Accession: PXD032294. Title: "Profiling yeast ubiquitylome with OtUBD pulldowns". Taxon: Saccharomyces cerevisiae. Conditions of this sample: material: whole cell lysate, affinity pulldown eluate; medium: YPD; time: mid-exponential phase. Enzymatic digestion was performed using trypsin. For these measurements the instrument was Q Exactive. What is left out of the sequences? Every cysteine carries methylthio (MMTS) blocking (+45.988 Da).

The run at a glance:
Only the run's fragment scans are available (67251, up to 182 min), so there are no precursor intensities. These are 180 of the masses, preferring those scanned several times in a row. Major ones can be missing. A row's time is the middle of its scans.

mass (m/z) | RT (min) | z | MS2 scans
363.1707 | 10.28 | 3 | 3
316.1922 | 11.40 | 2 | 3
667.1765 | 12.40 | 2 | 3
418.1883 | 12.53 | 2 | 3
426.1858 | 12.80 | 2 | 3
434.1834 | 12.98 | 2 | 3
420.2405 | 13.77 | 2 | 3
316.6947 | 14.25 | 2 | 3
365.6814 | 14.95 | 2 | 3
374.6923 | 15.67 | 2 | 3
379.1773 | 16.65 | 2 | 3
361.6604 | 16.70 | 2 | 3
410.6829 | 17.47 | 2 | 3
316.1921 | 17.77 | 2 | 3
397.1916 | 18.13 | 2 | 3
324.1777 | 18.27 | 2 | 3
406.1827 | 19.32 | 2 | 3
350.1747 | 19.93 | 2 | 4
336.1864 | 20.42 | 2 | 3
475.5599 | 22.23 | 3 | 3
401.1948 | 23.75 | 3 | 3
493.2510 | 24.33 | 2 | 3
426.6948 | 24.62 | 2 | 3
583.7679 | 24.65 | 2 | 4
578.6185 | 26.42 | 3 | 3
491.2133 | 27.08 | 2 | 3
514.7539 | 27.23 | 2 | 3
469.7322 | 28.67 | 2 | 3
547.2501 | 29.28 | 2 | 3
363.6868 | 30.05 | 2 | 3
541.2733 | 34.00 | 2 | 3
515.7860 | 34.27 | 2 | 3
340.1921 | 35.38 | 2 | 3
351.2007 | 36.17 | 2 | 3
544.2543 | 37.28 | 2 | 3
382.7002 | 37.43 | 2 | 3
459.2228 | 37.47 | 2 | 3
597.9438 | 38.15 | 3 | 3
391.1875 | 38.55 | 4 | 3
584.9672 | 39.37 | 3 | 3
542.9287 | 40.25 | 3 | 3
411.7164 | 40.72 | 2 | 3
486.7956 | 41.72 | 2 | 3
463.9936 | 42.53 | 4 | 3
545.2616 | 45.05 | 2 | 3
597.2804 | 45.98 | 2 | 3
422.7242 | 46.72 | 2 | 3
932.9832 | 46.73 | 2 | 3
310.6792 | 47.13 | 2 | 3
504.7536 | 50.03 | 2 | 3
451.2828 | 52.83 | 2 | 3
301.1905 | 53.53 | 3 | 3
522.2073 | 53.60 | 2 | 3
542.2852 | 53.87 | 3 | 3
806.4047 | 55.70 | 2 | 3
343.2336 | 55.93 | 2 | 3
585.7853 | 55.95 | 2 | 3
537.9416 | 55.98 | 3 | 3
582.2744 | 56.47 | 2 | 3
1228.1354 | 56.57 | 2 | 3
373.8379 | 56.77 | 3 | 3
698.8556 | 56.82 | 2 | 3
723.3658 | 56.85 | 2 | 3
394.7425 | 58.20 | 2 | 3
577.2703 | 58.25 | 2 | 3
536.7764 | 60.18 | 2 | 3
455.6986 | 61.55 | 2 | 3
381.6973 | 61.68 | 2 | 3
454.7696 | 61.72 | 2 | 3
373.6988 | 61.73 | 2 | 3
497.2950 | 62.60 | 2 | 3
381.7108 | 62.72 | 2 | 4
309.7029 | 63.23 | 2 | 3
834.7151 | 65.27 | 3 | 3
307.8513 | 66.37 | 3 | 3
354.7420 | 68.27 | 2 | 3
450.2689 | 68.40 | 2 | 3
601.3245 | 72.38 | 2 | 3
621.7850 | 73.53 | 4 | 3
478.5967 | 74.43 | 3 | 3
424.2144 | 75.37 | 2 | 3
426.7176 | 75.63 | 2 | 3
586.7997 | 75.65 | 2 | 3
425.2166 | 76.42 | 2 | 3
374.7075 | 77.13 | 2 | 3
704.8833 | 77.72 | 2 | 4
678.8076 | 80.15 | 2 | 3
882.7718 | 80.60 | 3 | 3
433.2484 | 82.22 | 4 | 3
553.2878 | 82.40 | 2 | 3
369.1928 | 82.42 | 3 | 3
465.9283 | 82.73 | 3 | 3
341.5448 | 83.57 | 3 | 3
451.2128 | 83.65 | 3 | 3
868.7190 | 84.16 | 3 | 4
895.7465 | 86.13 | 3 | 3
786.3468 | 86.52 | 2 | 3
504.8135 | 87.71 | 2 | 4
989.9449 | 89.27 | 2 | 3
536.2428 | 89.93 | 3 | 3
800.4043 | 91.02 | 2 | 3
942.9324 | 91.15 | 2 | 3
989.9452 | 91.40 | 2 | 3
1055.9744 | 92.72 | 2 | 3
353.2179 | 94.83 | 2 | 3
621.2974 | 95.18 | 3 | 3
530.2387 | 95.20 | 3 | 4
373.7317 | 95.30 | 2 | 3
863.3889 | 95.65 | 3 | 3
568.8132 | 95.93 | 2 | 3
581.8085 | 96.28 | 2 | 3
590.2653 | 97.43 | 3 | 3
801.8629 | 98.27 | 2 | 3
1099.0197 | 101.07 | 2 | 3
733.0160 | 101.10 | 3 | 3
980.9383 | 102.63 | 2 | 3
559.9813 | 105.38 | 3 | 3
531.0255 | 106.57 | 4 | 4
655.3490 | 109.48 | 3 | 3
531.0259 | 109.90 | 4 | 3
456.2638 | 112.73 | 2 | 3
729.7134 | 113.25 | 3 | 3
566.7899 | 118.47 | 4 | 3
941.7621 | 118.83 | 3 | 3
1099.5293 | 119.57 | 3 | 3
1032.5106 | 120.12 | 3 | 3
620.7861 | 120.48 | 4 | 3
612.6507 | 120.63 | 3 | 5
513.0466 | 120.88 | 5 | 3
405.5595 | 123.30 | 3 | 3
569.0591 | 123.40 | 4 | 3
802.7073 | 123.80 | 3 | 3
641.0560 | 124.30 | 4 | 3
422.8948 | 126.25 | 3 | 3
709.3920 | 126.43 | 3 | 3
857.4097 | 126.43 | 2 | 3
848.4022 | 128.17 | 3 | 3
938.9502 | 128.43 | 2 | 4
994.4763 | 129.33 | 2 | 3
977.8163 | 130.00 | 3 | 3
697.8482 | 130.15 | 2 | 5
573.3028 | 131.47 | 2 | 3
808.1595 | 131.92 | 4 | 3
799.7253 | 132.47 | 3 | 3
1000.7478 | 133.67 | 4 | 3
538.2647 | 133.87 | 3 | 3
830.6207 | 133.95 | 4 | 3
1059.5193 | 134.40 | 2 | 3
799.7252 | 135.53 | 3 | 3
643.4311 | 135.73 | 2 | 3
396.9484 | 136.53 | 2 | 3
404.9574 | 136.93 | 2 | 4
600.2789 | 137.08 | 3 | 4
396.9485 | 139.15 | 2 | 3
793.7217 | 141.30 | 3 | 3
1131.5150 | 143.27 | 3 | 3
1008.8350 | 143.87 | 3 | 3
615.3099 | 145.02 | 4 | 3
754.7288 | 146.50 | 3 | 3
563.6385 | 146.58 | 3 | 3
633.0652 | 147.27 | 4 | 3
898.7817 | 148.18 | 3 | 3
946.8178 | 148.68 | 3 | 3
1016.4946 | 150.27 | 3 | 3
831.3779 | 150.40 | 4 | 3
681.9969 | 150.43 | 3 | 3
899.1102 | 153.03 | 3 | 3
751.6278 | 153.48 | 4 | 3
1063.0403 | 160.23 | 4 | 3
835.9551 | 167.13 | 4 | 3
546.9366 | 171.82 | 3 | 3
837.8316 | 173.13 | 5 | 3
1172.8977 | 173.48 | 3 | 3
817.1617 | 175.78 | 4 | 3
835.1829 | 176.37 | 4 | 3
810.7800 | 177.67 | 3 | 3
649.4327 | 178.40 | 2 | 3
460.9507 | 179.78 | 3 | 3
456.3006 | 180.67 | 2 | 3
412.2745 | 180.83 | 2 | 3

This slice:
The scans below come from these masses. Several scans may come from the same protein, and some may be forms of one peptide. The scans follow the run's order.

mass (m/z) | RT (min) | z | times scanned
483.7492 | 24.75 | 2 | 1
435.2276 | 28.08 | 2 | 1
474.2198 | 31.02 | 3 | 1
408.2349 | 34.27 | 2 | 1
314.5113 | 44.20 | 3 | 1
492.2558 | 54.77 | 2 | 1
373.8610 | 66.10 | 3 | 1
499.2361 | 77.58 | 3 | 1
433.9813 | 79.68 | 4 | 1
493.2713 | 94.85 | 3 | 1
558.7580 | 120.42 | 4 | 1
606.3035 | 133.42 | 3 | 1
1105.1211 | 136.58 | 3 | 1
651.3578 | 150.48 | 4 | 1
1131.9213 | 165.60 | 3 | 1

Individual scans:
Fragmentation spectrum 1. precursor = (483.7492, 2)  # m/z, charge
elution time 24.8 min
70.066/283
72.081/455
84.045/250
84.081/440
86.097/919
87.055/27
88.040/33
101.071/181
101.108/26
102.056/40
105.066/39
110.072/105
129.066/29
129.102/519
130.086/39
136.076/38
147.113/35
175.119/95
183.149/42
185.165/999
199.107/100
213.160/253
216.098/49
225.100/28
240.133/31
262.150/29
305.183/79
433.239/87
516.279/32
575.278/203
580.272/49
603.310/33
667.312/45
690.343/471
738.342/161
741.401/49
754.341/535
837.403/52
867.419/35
Identified fragments:
147.113  y1+
305.183  y3+
433.239  y5+
580.272  y6+
667.312  y7+
754.341  y8+
867.419  y9+
213.160  b2+
129.102  y1-H2O+
130.086  y1-NH3+
516.279  y6-CH4SO+
603.310  y7-CH4SO+
690.343  y8-CH4SO+
185.165  a2+
101.071  internal-GA-CO
129.066  internal-GA
216.098  internal-GAS
72.081  imm. V
84.081  imm. K-NH3
86.097  imm. L/I
101.108  imm. K
Match: VISSM(+15.99)GASAK
Confidence: secure
Protein: tRNA threonylcarbamoyladenosine dehydratase 2 (TCD2, P36101)

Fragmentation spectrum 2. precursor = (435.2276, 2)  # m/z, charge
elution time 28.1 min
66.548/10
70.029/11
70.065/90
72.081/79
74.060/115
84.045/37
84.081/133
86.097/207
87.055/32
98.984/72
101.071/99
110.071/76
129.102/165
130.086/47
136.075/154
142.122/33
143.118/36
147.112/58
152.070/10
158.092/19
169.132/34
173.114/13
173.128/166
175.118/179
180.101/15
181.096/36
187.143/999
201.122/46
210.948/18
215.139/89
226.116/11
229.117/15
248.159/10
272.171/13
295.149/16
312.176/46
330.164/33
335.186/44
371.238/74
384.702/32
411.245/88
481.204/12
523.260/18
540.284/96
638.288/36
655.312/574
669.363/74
Identified fragments:
175.118  y1+
312.176  y2+
411.245  y3+
540.284  y4+
655.312  y5+
384.702  y6++
215.139  b2+
330.164  b3+
158.092  y1-NH3+
295.149  y2-NH3+
523.260  y4-NH3+
638.288  y5-NH3+
74.060  a1+
187.143  a2+
201.122  internal-ID-CO
229.117  internal-ID
481.204  internal-DEVH
72.081  imm. V
84.045  imm. E-H2O
86.097  imm. L/I
110.071  imm. H
Match: TIDEVHR
Confidence: secure
Protein: Saccharopine dehydrogenase [NADP(+), L-glutamate-forming] (LYS9, P38999)

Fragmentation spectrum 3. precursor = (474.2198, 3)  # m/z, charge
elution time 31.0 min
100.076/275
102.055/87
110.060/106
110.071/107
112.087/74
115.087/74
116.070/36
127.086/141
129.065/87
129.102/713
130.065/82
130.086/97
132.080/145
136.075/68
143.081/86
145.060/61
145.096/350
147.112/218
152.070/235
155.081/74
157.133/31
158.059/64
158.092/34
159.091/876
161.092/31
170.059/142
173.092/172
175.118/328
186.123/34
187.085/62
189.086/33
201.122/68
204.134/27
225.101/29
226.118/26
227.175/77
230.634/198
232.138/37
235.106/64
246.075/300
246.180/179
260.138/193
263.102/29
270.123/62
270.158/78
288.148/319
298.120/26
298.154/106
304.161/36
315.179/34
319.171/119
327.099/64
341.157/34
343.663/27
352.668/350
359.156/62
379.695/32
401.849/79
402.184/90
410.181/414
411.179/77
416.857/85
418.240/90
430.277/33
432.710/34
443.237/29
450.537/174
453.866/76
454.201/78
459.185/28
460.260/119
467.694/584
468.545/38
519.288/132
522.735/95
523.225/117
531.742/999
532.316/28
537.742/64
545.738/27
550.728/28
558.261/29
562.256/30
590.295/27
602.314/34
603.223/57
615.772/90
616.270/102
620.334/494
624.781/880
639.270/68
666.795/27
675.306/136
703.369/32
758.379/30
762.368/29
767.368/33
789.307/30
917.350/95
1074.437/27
Identified fragments:
175.118  y1+
304.161  y2+
460.260  y3+
230.634  y3++
288.148  y4++
352.668  y5++
410.181  y6++
467.694  y7++
531.742  y8++
624.781  y9++
416.857  y9+++
675.306  y10++
450.537  y10+++
173.092  b2+
158.092  y1-NH3+
443.237  y3-NH3+
558.261  y4-NH3+
343.663  y5-H2O++
917.350  y7-NH3+
459.185  y7-NH3++
522.735  y8-H2O++
523.225  y8-NH3++
615.772  y9-H2O++
616.270  y9-NH3++
666.795  y10-NH3++
155.081  b2-H2O+
341.157  b3-H2O+
550.728  b9-NH3++
145.096  a2+
468.545  prec-NH3+++
315.179  internal-WK
359.156  internal-KDD
102.055  imm. E
112.087  imm. R-NH3
159.091  imm. W
Match: ATWKDDEDRER
Confidence: secure
Protein: Saccharopine dehydrogenase [NADP(+), L-glutamate-forming] (LYS9, P38999)

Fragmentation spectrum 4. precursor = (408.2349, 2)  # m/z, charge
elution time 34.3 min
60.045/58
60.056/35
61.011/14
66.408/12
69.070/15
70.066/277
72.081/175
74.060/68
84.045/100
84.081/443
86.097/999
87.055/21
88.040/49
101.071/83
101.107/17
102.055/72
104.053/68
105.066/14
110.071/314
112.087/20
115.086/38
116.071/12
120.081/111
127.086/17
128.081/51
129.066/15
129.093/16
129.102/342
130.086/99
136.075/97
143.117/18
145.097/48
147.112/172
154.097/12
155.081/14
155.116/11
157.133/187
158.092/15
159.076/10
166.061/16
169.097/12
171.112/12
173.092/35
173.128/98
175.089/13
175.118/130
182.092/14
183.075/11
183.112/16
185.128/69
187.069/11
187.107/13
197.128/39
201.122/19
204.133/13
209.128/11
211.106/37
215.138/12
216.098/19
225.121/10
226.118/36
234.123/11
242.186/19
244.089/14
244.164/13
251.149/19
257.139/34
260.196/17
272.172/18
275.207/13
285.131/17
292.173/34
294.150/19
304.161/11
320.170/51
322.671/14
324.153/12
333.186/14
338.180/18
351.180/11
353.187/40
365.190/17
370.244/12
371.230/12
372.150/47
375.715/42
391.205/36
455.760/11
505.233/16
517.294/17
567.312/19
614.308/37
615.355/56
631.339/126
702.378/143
Identified fragments:
147.112  y1+
260.196  y2+
517.294  y4+
631.339  y5+
702.378  y6+
185.128  b2+
129.102  y1-H2O+
130.086  y1-NH3+
242.186  y2-H2O+
370.244  y3-H2O+
371.230  y3-NH3+
614.308  y5-NH3+
157.133  a2+
372.150  internal-NEQ
84.045  imm. E-H2O
84.081  imm. K-NH3
86.097  imm. L/I
87.055  imm. N
101.071  imm. Q
101.107  imm. K
102.055  imm. E
Match: LANEQLK
Confidence: probable
Protein: Cop9 signalosome complex subunit 12 (CSN12, P47130)

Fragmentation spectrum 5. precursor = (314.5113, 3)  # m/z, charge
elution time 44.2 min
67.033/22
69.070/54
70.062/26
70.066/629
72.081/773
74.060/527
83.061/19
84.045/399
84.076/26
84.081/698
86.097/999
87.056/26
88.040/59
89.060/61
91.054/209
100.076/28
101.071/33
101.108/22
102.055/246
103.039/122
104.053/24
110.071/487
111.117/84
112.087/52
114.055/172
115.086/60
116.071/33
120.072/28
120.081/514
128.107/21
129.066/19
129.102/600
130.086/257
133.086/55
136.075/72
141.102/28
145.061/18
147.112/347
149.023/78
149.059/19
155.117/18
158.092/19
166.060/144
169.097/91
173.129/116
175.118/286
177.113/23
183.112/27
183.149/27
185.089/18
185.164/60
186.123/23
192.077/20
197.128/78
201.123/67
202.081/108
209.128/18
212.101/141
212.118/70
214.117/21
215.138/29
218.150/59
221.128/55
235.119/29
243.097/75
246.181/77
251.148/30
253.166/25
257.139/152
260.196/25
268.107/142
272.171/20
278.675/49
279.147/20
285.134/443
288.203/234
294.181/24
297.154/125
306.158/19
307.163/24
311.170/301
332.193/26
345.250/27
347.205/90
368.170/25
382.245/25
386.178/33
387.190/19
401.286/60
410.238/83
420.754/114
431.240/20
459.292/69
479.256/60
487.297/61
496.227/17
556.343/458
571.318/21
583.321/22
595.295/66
Identified fragments:
147.112  y1+
74.060  y1++
246.181  y2+
345.250  y3+
173.129  y3++
459.292  y4+
556.343  y5+
278.675  y5++
347.205  y6++
386.178  b3+
129.102  y1-H2O+
130.086  y1-NH3+
368.170  b3-H2O+
221.128  a2+
311.170  internal-PNV
410.238  internal-PNVV
496.227  internal-FHPN
70.066  imm. P
72.081  imm. V
84.081  imm. K-NH3
87.056  imm. N
101.108  imm. K
110.071  imm. H
120.081  imm. F
Match: TFHPNVVK
Confidence: secure
Protein: Saccharopine dehydrogenase [NADP(+), L-glutamate-forming] (LYS9, P38999)

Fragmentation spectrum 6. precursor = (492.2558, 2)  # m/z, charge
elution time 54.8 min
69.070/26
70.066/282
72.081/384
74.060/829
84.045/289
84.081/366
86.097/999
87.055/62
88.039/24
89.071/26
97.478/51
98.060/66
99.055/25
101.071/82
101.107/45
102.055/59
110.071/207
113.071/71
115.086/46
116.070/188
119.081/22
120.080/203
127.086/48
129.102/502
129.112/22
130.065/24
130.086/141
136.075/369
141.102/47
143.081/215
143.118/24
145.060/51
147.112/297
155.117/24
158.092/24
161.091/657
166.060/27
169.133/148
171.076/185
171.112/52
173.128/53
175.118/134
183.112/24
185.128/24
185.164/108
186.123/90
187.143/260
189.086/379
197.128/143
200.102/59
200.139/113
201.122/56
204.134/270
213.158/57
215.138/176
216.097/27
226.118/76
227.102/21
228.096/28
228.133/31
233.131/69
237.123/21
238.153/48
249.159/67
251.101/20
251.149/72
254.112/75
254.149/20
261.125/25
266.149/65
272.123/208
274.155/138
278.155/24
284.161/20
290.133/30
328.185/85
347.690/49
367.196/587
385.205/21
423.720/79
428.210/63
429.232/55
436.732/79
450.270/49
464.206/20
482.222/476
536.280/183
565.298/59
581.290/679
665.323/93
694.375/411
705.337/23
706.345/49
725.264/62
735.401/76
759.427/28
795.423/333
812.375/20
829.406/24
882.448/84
Identified fragments:
147.112  y1+
204.134  y2+
367.196  y3+
482.222  y4+
581.290  y5+
694.375  y6+
347.690  y6++
795.423  y7+
882.448  y8+
189.086  b2+
290.133  b3+
129.102  y1-H2O+
130.086  y1-NH3+
186.123  y2-H2O+
171.076  b2-H2O+
272.123  b3-H2O+
385.205  b4-H2O+
74.060  a1+
161.091  a2+
185.164  internal-LV-CO
187.143  internal-TL-CO
197.128  internal-TL-H2O
213.158  internal-LV
215.138  internal-TL
328.185  internal-LVD
429.232  internal-TLVD
72.081  imm. V
84.081  imm. K-NH3
86.097  imm. L/I
88.039  imm. D
101.107  imm. K
136.075  imm. Y
Match: TSTLVDYGK
Confidence: secure
Protein: Saccharopine dehydrogenase [NADP(+), L-glutamate-forming] (LYS9, P38999)

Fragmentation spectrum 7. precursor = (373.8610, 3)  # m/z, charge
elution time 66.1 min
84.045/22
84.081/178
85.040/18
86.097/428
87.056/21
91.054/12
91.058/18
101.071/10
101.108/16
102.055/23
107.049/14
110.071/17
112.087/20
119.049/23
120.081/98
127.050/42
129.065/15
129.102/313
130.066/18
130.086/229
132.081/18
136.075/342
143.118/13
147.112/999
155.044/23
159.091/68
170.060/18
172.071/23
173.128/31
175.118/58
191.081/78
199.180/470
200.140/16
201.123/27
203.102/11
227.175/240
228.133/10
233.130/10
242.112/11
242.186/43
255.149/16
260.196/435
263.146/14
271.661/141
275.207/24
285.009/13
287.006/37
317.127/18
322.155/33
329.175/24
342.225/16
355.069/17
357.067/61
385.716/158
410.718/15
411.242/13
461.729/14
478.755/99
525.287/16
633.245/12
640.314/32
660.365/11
Identified fragments:
175.118  y1+
271.661  y4++
329.175  y5++
385.716  y6++
478.755  y7++
411.242  y3-NH3+
525.287  y4-NH3+
263.146  y4-NH3++
640.314  y5-NH3+
322.155  a2+
86.097  imm. L/I
87.056  imm. N
112.087  imm. R-NH3
136.075  imm. Y
159.091  imm. W
Match: YWLDNPRR
Confidence: secure
Protein: DNA primase small subunit (PRI1, P10363)

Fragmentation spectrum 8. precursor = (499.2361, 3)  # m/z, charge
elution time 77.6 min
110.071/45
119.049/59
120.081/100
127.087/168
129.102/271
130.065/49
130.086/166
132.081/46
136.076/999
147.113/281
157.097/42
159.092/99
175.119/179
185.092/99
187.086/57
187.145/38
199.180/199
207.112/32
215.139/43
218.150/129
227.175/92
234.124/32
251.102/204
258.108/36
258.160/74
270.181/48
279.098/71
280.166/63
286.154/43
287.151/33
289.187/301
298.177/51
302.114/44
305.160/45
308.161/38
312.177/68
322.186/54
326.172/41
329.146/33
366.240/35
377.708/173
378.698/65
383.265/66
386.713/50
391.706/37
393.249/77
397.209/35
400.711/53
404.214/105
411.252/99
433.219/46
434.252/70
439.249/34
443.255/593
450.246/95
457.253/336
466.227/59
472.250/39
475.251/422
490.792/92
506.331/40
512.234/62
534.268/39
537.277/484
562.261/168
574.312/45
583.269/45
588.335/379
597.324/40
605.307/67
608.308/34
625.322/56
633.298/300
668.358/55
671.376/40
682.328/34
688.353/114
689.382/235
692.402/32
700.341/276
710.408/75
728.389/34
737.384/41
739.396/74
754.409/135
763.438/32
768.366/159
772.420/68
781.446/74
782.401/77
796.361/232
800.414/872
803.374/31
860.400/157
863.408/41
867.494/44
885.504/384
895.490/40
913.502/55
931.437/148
Identified fragments:
175.119  y1+
322.186  y2+
450.246  y3+
537.277  y4+
700.341  y5+
863.408  y6+
433.219  b3+
562.261  b4+
633.298  b5+
796.361  b6+
305.160  y2-NH3+
682.328  y5-H2O+
287.151  b2-NH3+
534.268  a4+
605.307  a5+
768.366  a6+
120.081  imm. F
136.076  imm. Y
Match: FREEAYYSQFR
Confidence: secure
Protein: tRNA threonylcarbamoyladenosine dehydratase 2 (TCD2, P36101)

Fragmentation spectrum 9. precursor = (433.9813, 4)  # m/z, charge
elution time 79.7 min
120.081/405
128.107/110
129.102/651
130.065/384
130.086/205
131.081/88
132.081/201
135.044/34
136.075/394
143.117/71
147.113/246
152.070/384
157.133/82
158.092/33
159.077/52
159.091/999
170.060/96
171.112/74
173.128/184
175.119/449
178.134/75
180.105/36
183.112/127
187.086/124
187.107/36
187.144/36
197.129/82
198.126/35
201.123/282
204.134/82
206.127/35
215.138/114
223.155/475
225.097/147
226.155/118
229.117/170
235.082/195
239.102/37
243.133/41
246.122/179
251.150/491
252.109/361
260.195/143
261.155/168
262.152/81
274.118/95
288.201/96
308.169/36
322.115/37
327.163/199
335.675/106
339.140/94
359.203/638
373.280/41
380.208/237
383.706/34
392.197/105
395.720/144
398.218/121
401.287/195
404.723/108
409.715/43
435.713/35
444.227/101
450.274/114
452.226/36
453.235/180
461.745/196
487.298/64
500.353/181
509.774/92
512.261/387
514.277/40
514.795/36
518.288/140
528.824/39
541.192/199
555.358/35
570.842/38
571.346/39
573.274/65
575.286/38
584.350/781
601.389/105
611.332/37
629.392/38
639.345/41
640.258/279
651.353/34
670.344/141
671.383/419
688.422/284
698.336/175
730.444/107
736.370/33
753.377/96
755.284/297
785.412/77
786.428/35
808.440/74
Identified fragments:
175.119  y1+
262.152  y2+
359.203  y3+
180.105  y3++
487.298  y4+
584.350  y5+
671.383  y6+
808.440  y7+
404.723  y7++
461.745  y8++
308.169  y8+++
518.288  y9++
611.332  y10++
251.150  b2+
398.218  b3+
512.261  b4+
698.336  b5+
575.286  b9++
158.092  y1-NH3+
395.720  y7-H2O++
453.235  y8-NH3++
509.774  y9-NH3++
380.208  b3-H2O+
223.155  a2+
670.344  a5+
225.097  internal-HS
226.155  internal-PK
252.109  internal-NH
339.140  internal-NHS
452.226  internal-LNHS
120.081  imm. F
159.091  imm. W
Match: HIFNWLNHSPKPSR
Confidence: secure
Protein: DNA primase small subunit (PRI1, P10363)

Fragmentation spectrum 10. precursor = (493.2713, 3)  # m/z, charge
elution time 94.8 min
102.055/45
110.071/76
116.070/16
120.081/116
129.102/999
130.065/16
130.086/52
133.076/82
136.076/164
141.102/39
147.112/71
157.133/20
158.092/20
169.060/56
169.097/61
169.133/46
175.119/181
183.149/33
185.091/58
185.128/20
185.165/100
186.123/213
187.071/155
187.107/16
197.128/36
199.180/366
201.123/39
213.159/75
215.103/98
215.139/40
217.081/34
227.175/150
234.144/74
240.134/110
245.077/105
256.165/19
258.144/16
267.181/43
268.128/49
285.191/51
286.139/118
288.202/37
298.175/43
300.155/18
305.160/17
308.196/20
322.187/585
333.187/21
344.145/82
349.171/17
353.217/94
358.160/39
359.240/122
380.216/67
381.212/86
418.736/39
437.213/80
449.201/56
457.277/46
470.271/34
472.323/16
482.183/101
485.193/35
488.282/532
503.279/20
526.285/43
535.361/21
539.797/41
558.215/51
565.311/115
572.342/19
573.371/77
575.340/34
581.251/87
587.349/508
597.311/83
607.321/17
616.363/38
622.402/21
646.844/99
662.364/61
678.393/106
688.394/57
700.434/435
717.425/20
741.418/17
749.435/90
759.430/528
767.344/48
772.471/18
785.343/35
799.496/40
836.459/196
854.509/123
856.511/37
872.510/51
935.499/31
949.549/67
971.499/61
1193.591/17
Identified fragments:
175.119  y1+
322.187  y2+
437.213  y3+
565.311  y4+
678.393  y5+
749.435  y6+
836.459  y7+
418.736  y7++
949.549  y8+
539.797  y9++
597.311  y10++
646.844  y11++
186.123  b2+
285.191  b3+
158.092  y1-NH3+
305.160  y2-NH3+
169.097  b2-NH3+
267.181  b3-H2O+
344.145  internal-VDE
358.160  internal-DEL
102.055  imm. E
120.081  imm. F
Match: GKVDELSALKDFR
Confidence: secure
Protein: tRNA threonylcarbamoyladenosine dehydratase 2 (TCD2, P36101)
Likely also present: ILADTLIAR (2+, m/z 493.31): b2+ 227.175, y3+ 359.240, y4+ 472.323, y5+ 573.371, y6+ 688.394, y7+ 759.430

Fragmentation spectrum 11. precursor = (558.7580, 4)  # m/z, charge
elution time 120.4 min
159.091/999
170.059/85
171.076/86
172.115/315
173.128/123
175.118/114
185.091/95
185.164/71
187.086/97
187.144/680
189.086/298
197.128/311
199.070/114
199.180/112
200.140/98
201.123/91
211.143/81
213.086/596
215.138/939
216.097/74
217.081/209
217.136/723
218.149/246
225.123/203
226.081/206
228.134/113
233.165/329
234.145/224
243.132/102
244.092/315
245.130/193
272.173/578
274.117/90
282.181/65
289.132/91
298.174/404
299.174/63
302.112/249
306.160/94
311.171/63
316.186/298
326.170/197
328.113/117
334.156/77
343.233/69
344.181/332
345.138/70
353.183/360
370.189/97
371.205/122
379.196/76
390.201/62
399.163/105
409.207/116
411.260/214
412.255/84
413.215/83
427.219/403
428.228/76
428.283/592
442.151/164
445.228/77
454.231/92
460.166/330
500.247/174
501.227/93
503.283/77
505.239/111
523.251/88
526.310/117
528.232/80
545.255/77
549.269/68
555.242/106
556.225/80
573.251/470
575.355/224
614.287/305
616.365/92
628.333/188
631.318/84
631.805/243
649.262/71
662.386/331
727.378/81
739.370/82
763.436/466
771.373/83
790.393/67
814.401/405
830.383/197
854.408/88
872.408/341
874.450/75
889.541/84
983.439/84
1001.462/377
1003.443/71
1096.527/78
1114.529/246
Identified fragments:
234.145  y2+
371.205  y3+
500.247  y4+
628.333  y5+
379.196  y6++
872.408  y7+
1001.462  y8+
501.227  y8++
1114.529  y9+
631.318  y10++
830.383  y13++
217.081  b2+
460.166  b4+
573.251  b5+
306.160  y5-NH3++
739.370  y6-H2O+
370.189  y6-H2O++
854.408  y7-H2O+
983.439  y8-H2O+
1096.527  y9-H2O+
549.269  y9-NH3++
199.070  b2-H2O+
328.113  b3-H2O+
442.151  b4-H2O+
555.242  b5-H2O+
556.225  b5-NH3+
189.086  a2+
545.255  a5+
326.170  internal-LPD
345.138  internal-TEN
390.201  internal-FLE
399.163  internal-PDW
454.231  internal-ENLP
159.091  imm. W
Match: DTENLPDWFLEDEKEHSK
Confidence: secure
Protein: 27S pre-rRNA (guanosine(2922)-2'-O)-methyltransferase (SPB1, P25582)

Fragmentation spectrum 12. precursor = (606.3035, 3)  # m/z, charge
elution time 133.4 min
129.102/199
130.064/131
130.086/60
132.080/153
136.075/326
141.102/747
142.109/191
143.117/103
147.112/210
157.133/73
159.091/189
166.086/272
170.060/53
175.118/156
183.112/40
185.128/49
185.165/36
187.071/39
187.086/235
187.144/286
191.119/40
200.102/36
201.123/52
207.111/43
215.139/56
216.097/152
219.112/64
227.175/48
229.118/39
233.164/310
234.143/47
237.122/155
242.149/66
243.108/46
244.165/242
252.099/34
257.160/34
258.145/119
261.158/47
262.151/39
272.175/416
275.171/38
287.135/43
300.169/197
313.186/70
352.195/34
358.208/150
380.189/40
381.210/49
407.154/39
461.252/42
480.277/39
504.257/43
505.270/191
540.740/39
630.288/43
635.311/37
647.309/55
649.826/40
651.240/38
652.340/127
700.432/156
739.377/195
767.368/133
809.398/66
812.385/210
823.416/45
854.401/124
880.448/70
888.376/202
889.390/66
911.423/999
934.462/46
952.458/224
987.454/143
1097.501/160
Identified fragments: none
Match: no peptide assigned

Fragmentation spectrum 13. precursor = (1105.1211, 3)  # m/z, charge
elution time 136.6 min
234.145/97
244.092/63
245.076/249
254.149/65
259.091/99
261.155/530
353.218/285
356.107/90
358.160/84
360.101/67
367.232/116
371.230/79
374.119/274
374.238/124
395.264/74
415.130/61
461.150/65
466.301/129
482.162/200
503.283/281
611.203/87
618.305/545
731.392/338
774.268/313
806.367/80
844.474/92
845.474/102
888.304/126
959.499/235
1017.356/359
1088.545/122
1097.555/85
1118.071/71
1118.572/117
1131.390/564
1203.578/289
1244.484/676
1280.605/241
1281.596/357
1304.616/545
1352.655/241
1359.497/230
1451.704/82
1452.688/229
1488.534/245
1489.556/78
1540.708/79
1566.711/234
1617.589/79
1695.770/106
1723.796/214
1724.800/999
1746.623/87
Identified fragments: none
Match: no reliable match

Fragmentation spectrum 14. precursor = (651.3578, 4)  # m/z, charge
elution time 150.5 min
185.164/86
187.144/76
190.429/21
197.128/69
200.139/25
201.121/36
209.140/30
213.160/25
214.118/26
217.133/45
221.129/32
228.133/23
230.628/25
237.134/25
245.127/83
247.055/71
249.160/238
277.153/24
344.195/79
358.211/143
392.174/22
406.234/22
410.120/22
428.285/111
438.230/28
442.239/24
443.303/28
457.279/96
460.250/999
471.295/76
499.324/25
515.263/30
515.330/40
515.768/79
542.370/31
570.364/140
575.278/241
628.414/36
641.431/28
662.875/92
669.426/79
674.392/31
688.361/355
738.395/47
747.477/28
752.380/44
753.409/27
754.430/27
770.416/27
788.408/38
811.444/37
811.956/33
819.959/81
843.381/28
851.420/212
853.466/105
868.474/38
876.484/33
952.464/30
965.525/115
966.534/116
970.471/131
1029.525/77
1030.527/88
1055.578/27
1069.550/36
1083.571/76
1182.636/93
Identified fragments:
460.250  y4+
230.628  y4++
575.278  y5+
688.361  y6+
851.420  y7+
753.409  y14++
197.128  b2+
344.195  b3+
457.279  b4+
570.364  b5+
669.426  b6+
662.875  b13++
819.959  b16++
245.127  y2-NH3+
442.239  y4-H2O+
811.444  b16-NH3++
542.370  a5+
185.164  internal-IV-CO
200.139  internal-NL-CO
201.121  internal-IS
213.160  internal-IV
228.133  internal-NL
249.160  internal-LY-CO
277.153  internal-LY
358.211  internal-PFL
471.295  internal-PFLI
Match: VPFLIVPGHHGGIISNLYLDPTSR
Confidence: secure
Protein: SAGA complex subunit SPT8 (SPT8, P38915)

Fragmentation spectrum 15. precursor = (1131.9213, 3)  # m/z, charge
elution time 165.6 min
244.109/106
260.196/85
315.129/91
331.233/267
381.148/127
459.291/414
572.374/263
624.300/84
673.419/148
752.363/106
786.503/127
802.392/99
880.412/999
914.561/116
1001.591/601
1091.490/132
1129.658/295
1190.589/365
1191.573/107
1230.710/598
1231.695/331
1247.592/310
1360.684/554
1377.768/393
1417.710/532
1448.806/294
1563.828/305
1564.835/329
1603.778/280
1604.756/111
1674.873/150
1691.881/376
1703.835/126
Identified fragments:
260.196  y2+
331.233  y3+
459.291  y4+
572.374  y5+
673.419  y6+
786.503  y7+
914.561  y8+
1001.591  y9+
1129.658  y10+
1230.710  y11+
1377.768  y12+
1448.806  y13+
1563.828  y14+
1691.881  y15+
752.363  b7+
880.412  b9+
1091.490  b11+
1190.589  b12+
1247.592  b13+
624.300  b13++
1360.684  b14+
1417.710  b15+
1603.778  b16+
802.392  b16++
1674.873  y15-NH3+
244.109  internal-GW
315.129  internal-QDA
381.148  internal-HDGA
1564.835  y14+ isotope
Match: ADTVLHDGAPNVGLGWVQDAFTQSQLTLQALK
Confidence: secure
Protein: 27S pre-rRNA (guanosine(2922)-2'-O)-methyltransferase (SPB1, P25582)

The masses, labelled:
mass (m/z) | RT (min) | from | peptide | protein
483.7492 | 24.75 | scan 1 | VISSM(+15.99)GASAK | TCD2
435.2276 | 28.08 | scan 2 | TIDEVHR | LYS9
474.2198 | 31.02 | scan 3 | ATWKDDEDRER | LYS9
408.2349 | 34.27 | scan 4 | LANEQLK | CSN12
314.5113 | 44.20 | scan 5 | TFHPNVVK | LYS9
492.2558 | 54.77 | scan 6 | TSTLVDYGK | LYS9
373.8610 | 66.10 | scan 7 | YWLDNPRR | PRI1
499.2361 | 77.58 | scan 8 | FREEAYYSQFR | TCD2
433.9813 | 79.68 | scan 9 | HIFNWLNHSPKPSR | PRI1
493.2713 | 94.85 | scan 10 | GKVDELSALKDFR | TCD2
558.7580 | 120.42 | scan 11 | DTENLPDWFLEDEKEHSK | SPB1
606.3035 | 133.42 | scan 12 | unlabelled | -
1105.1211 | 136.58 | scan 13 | unlabelled | -
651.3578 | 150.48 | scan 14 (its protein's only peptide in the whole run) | VPFLIVPGHHGGIISNLYLDPTSR | SPT8 (rests on one peptide)
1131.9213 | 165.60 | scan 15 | ADTVLHDGAPNVGLGWVQDAFTQSQLTLQALK | SPB1

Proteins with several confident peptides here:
- Scans 1, 8 and 10: 3 peptides of tRNA threonylcarbamoyladenosine dehydratase 2 (TCD2, P36101). These scans cover residues 207-216, 279-291 and 437-447 of its 447 residues.
- Scans 2, 3, 5 and 6: 4 peptides of Saccharopine dehydrogenase [NADP(+), L-glutamate-forming] (LYS9, P38999). These scans cover residues 78-85, 136-142, 303-313 and 376-384 of its 446 residues.
- Scans 7 and 9: 2 peptides of DNA primase small subunit (PRI1, P10363). These scans cover residues 27-40 and 261-268 of its 409 residues.
- Scans 11 and 15: 2 peptides of 27S pre-rRNA (guanosine(2922)-2'-O)-methyltransferase (SPB1, P25582). These scans cover residues 113-144 and 691-708 of its 841 residues.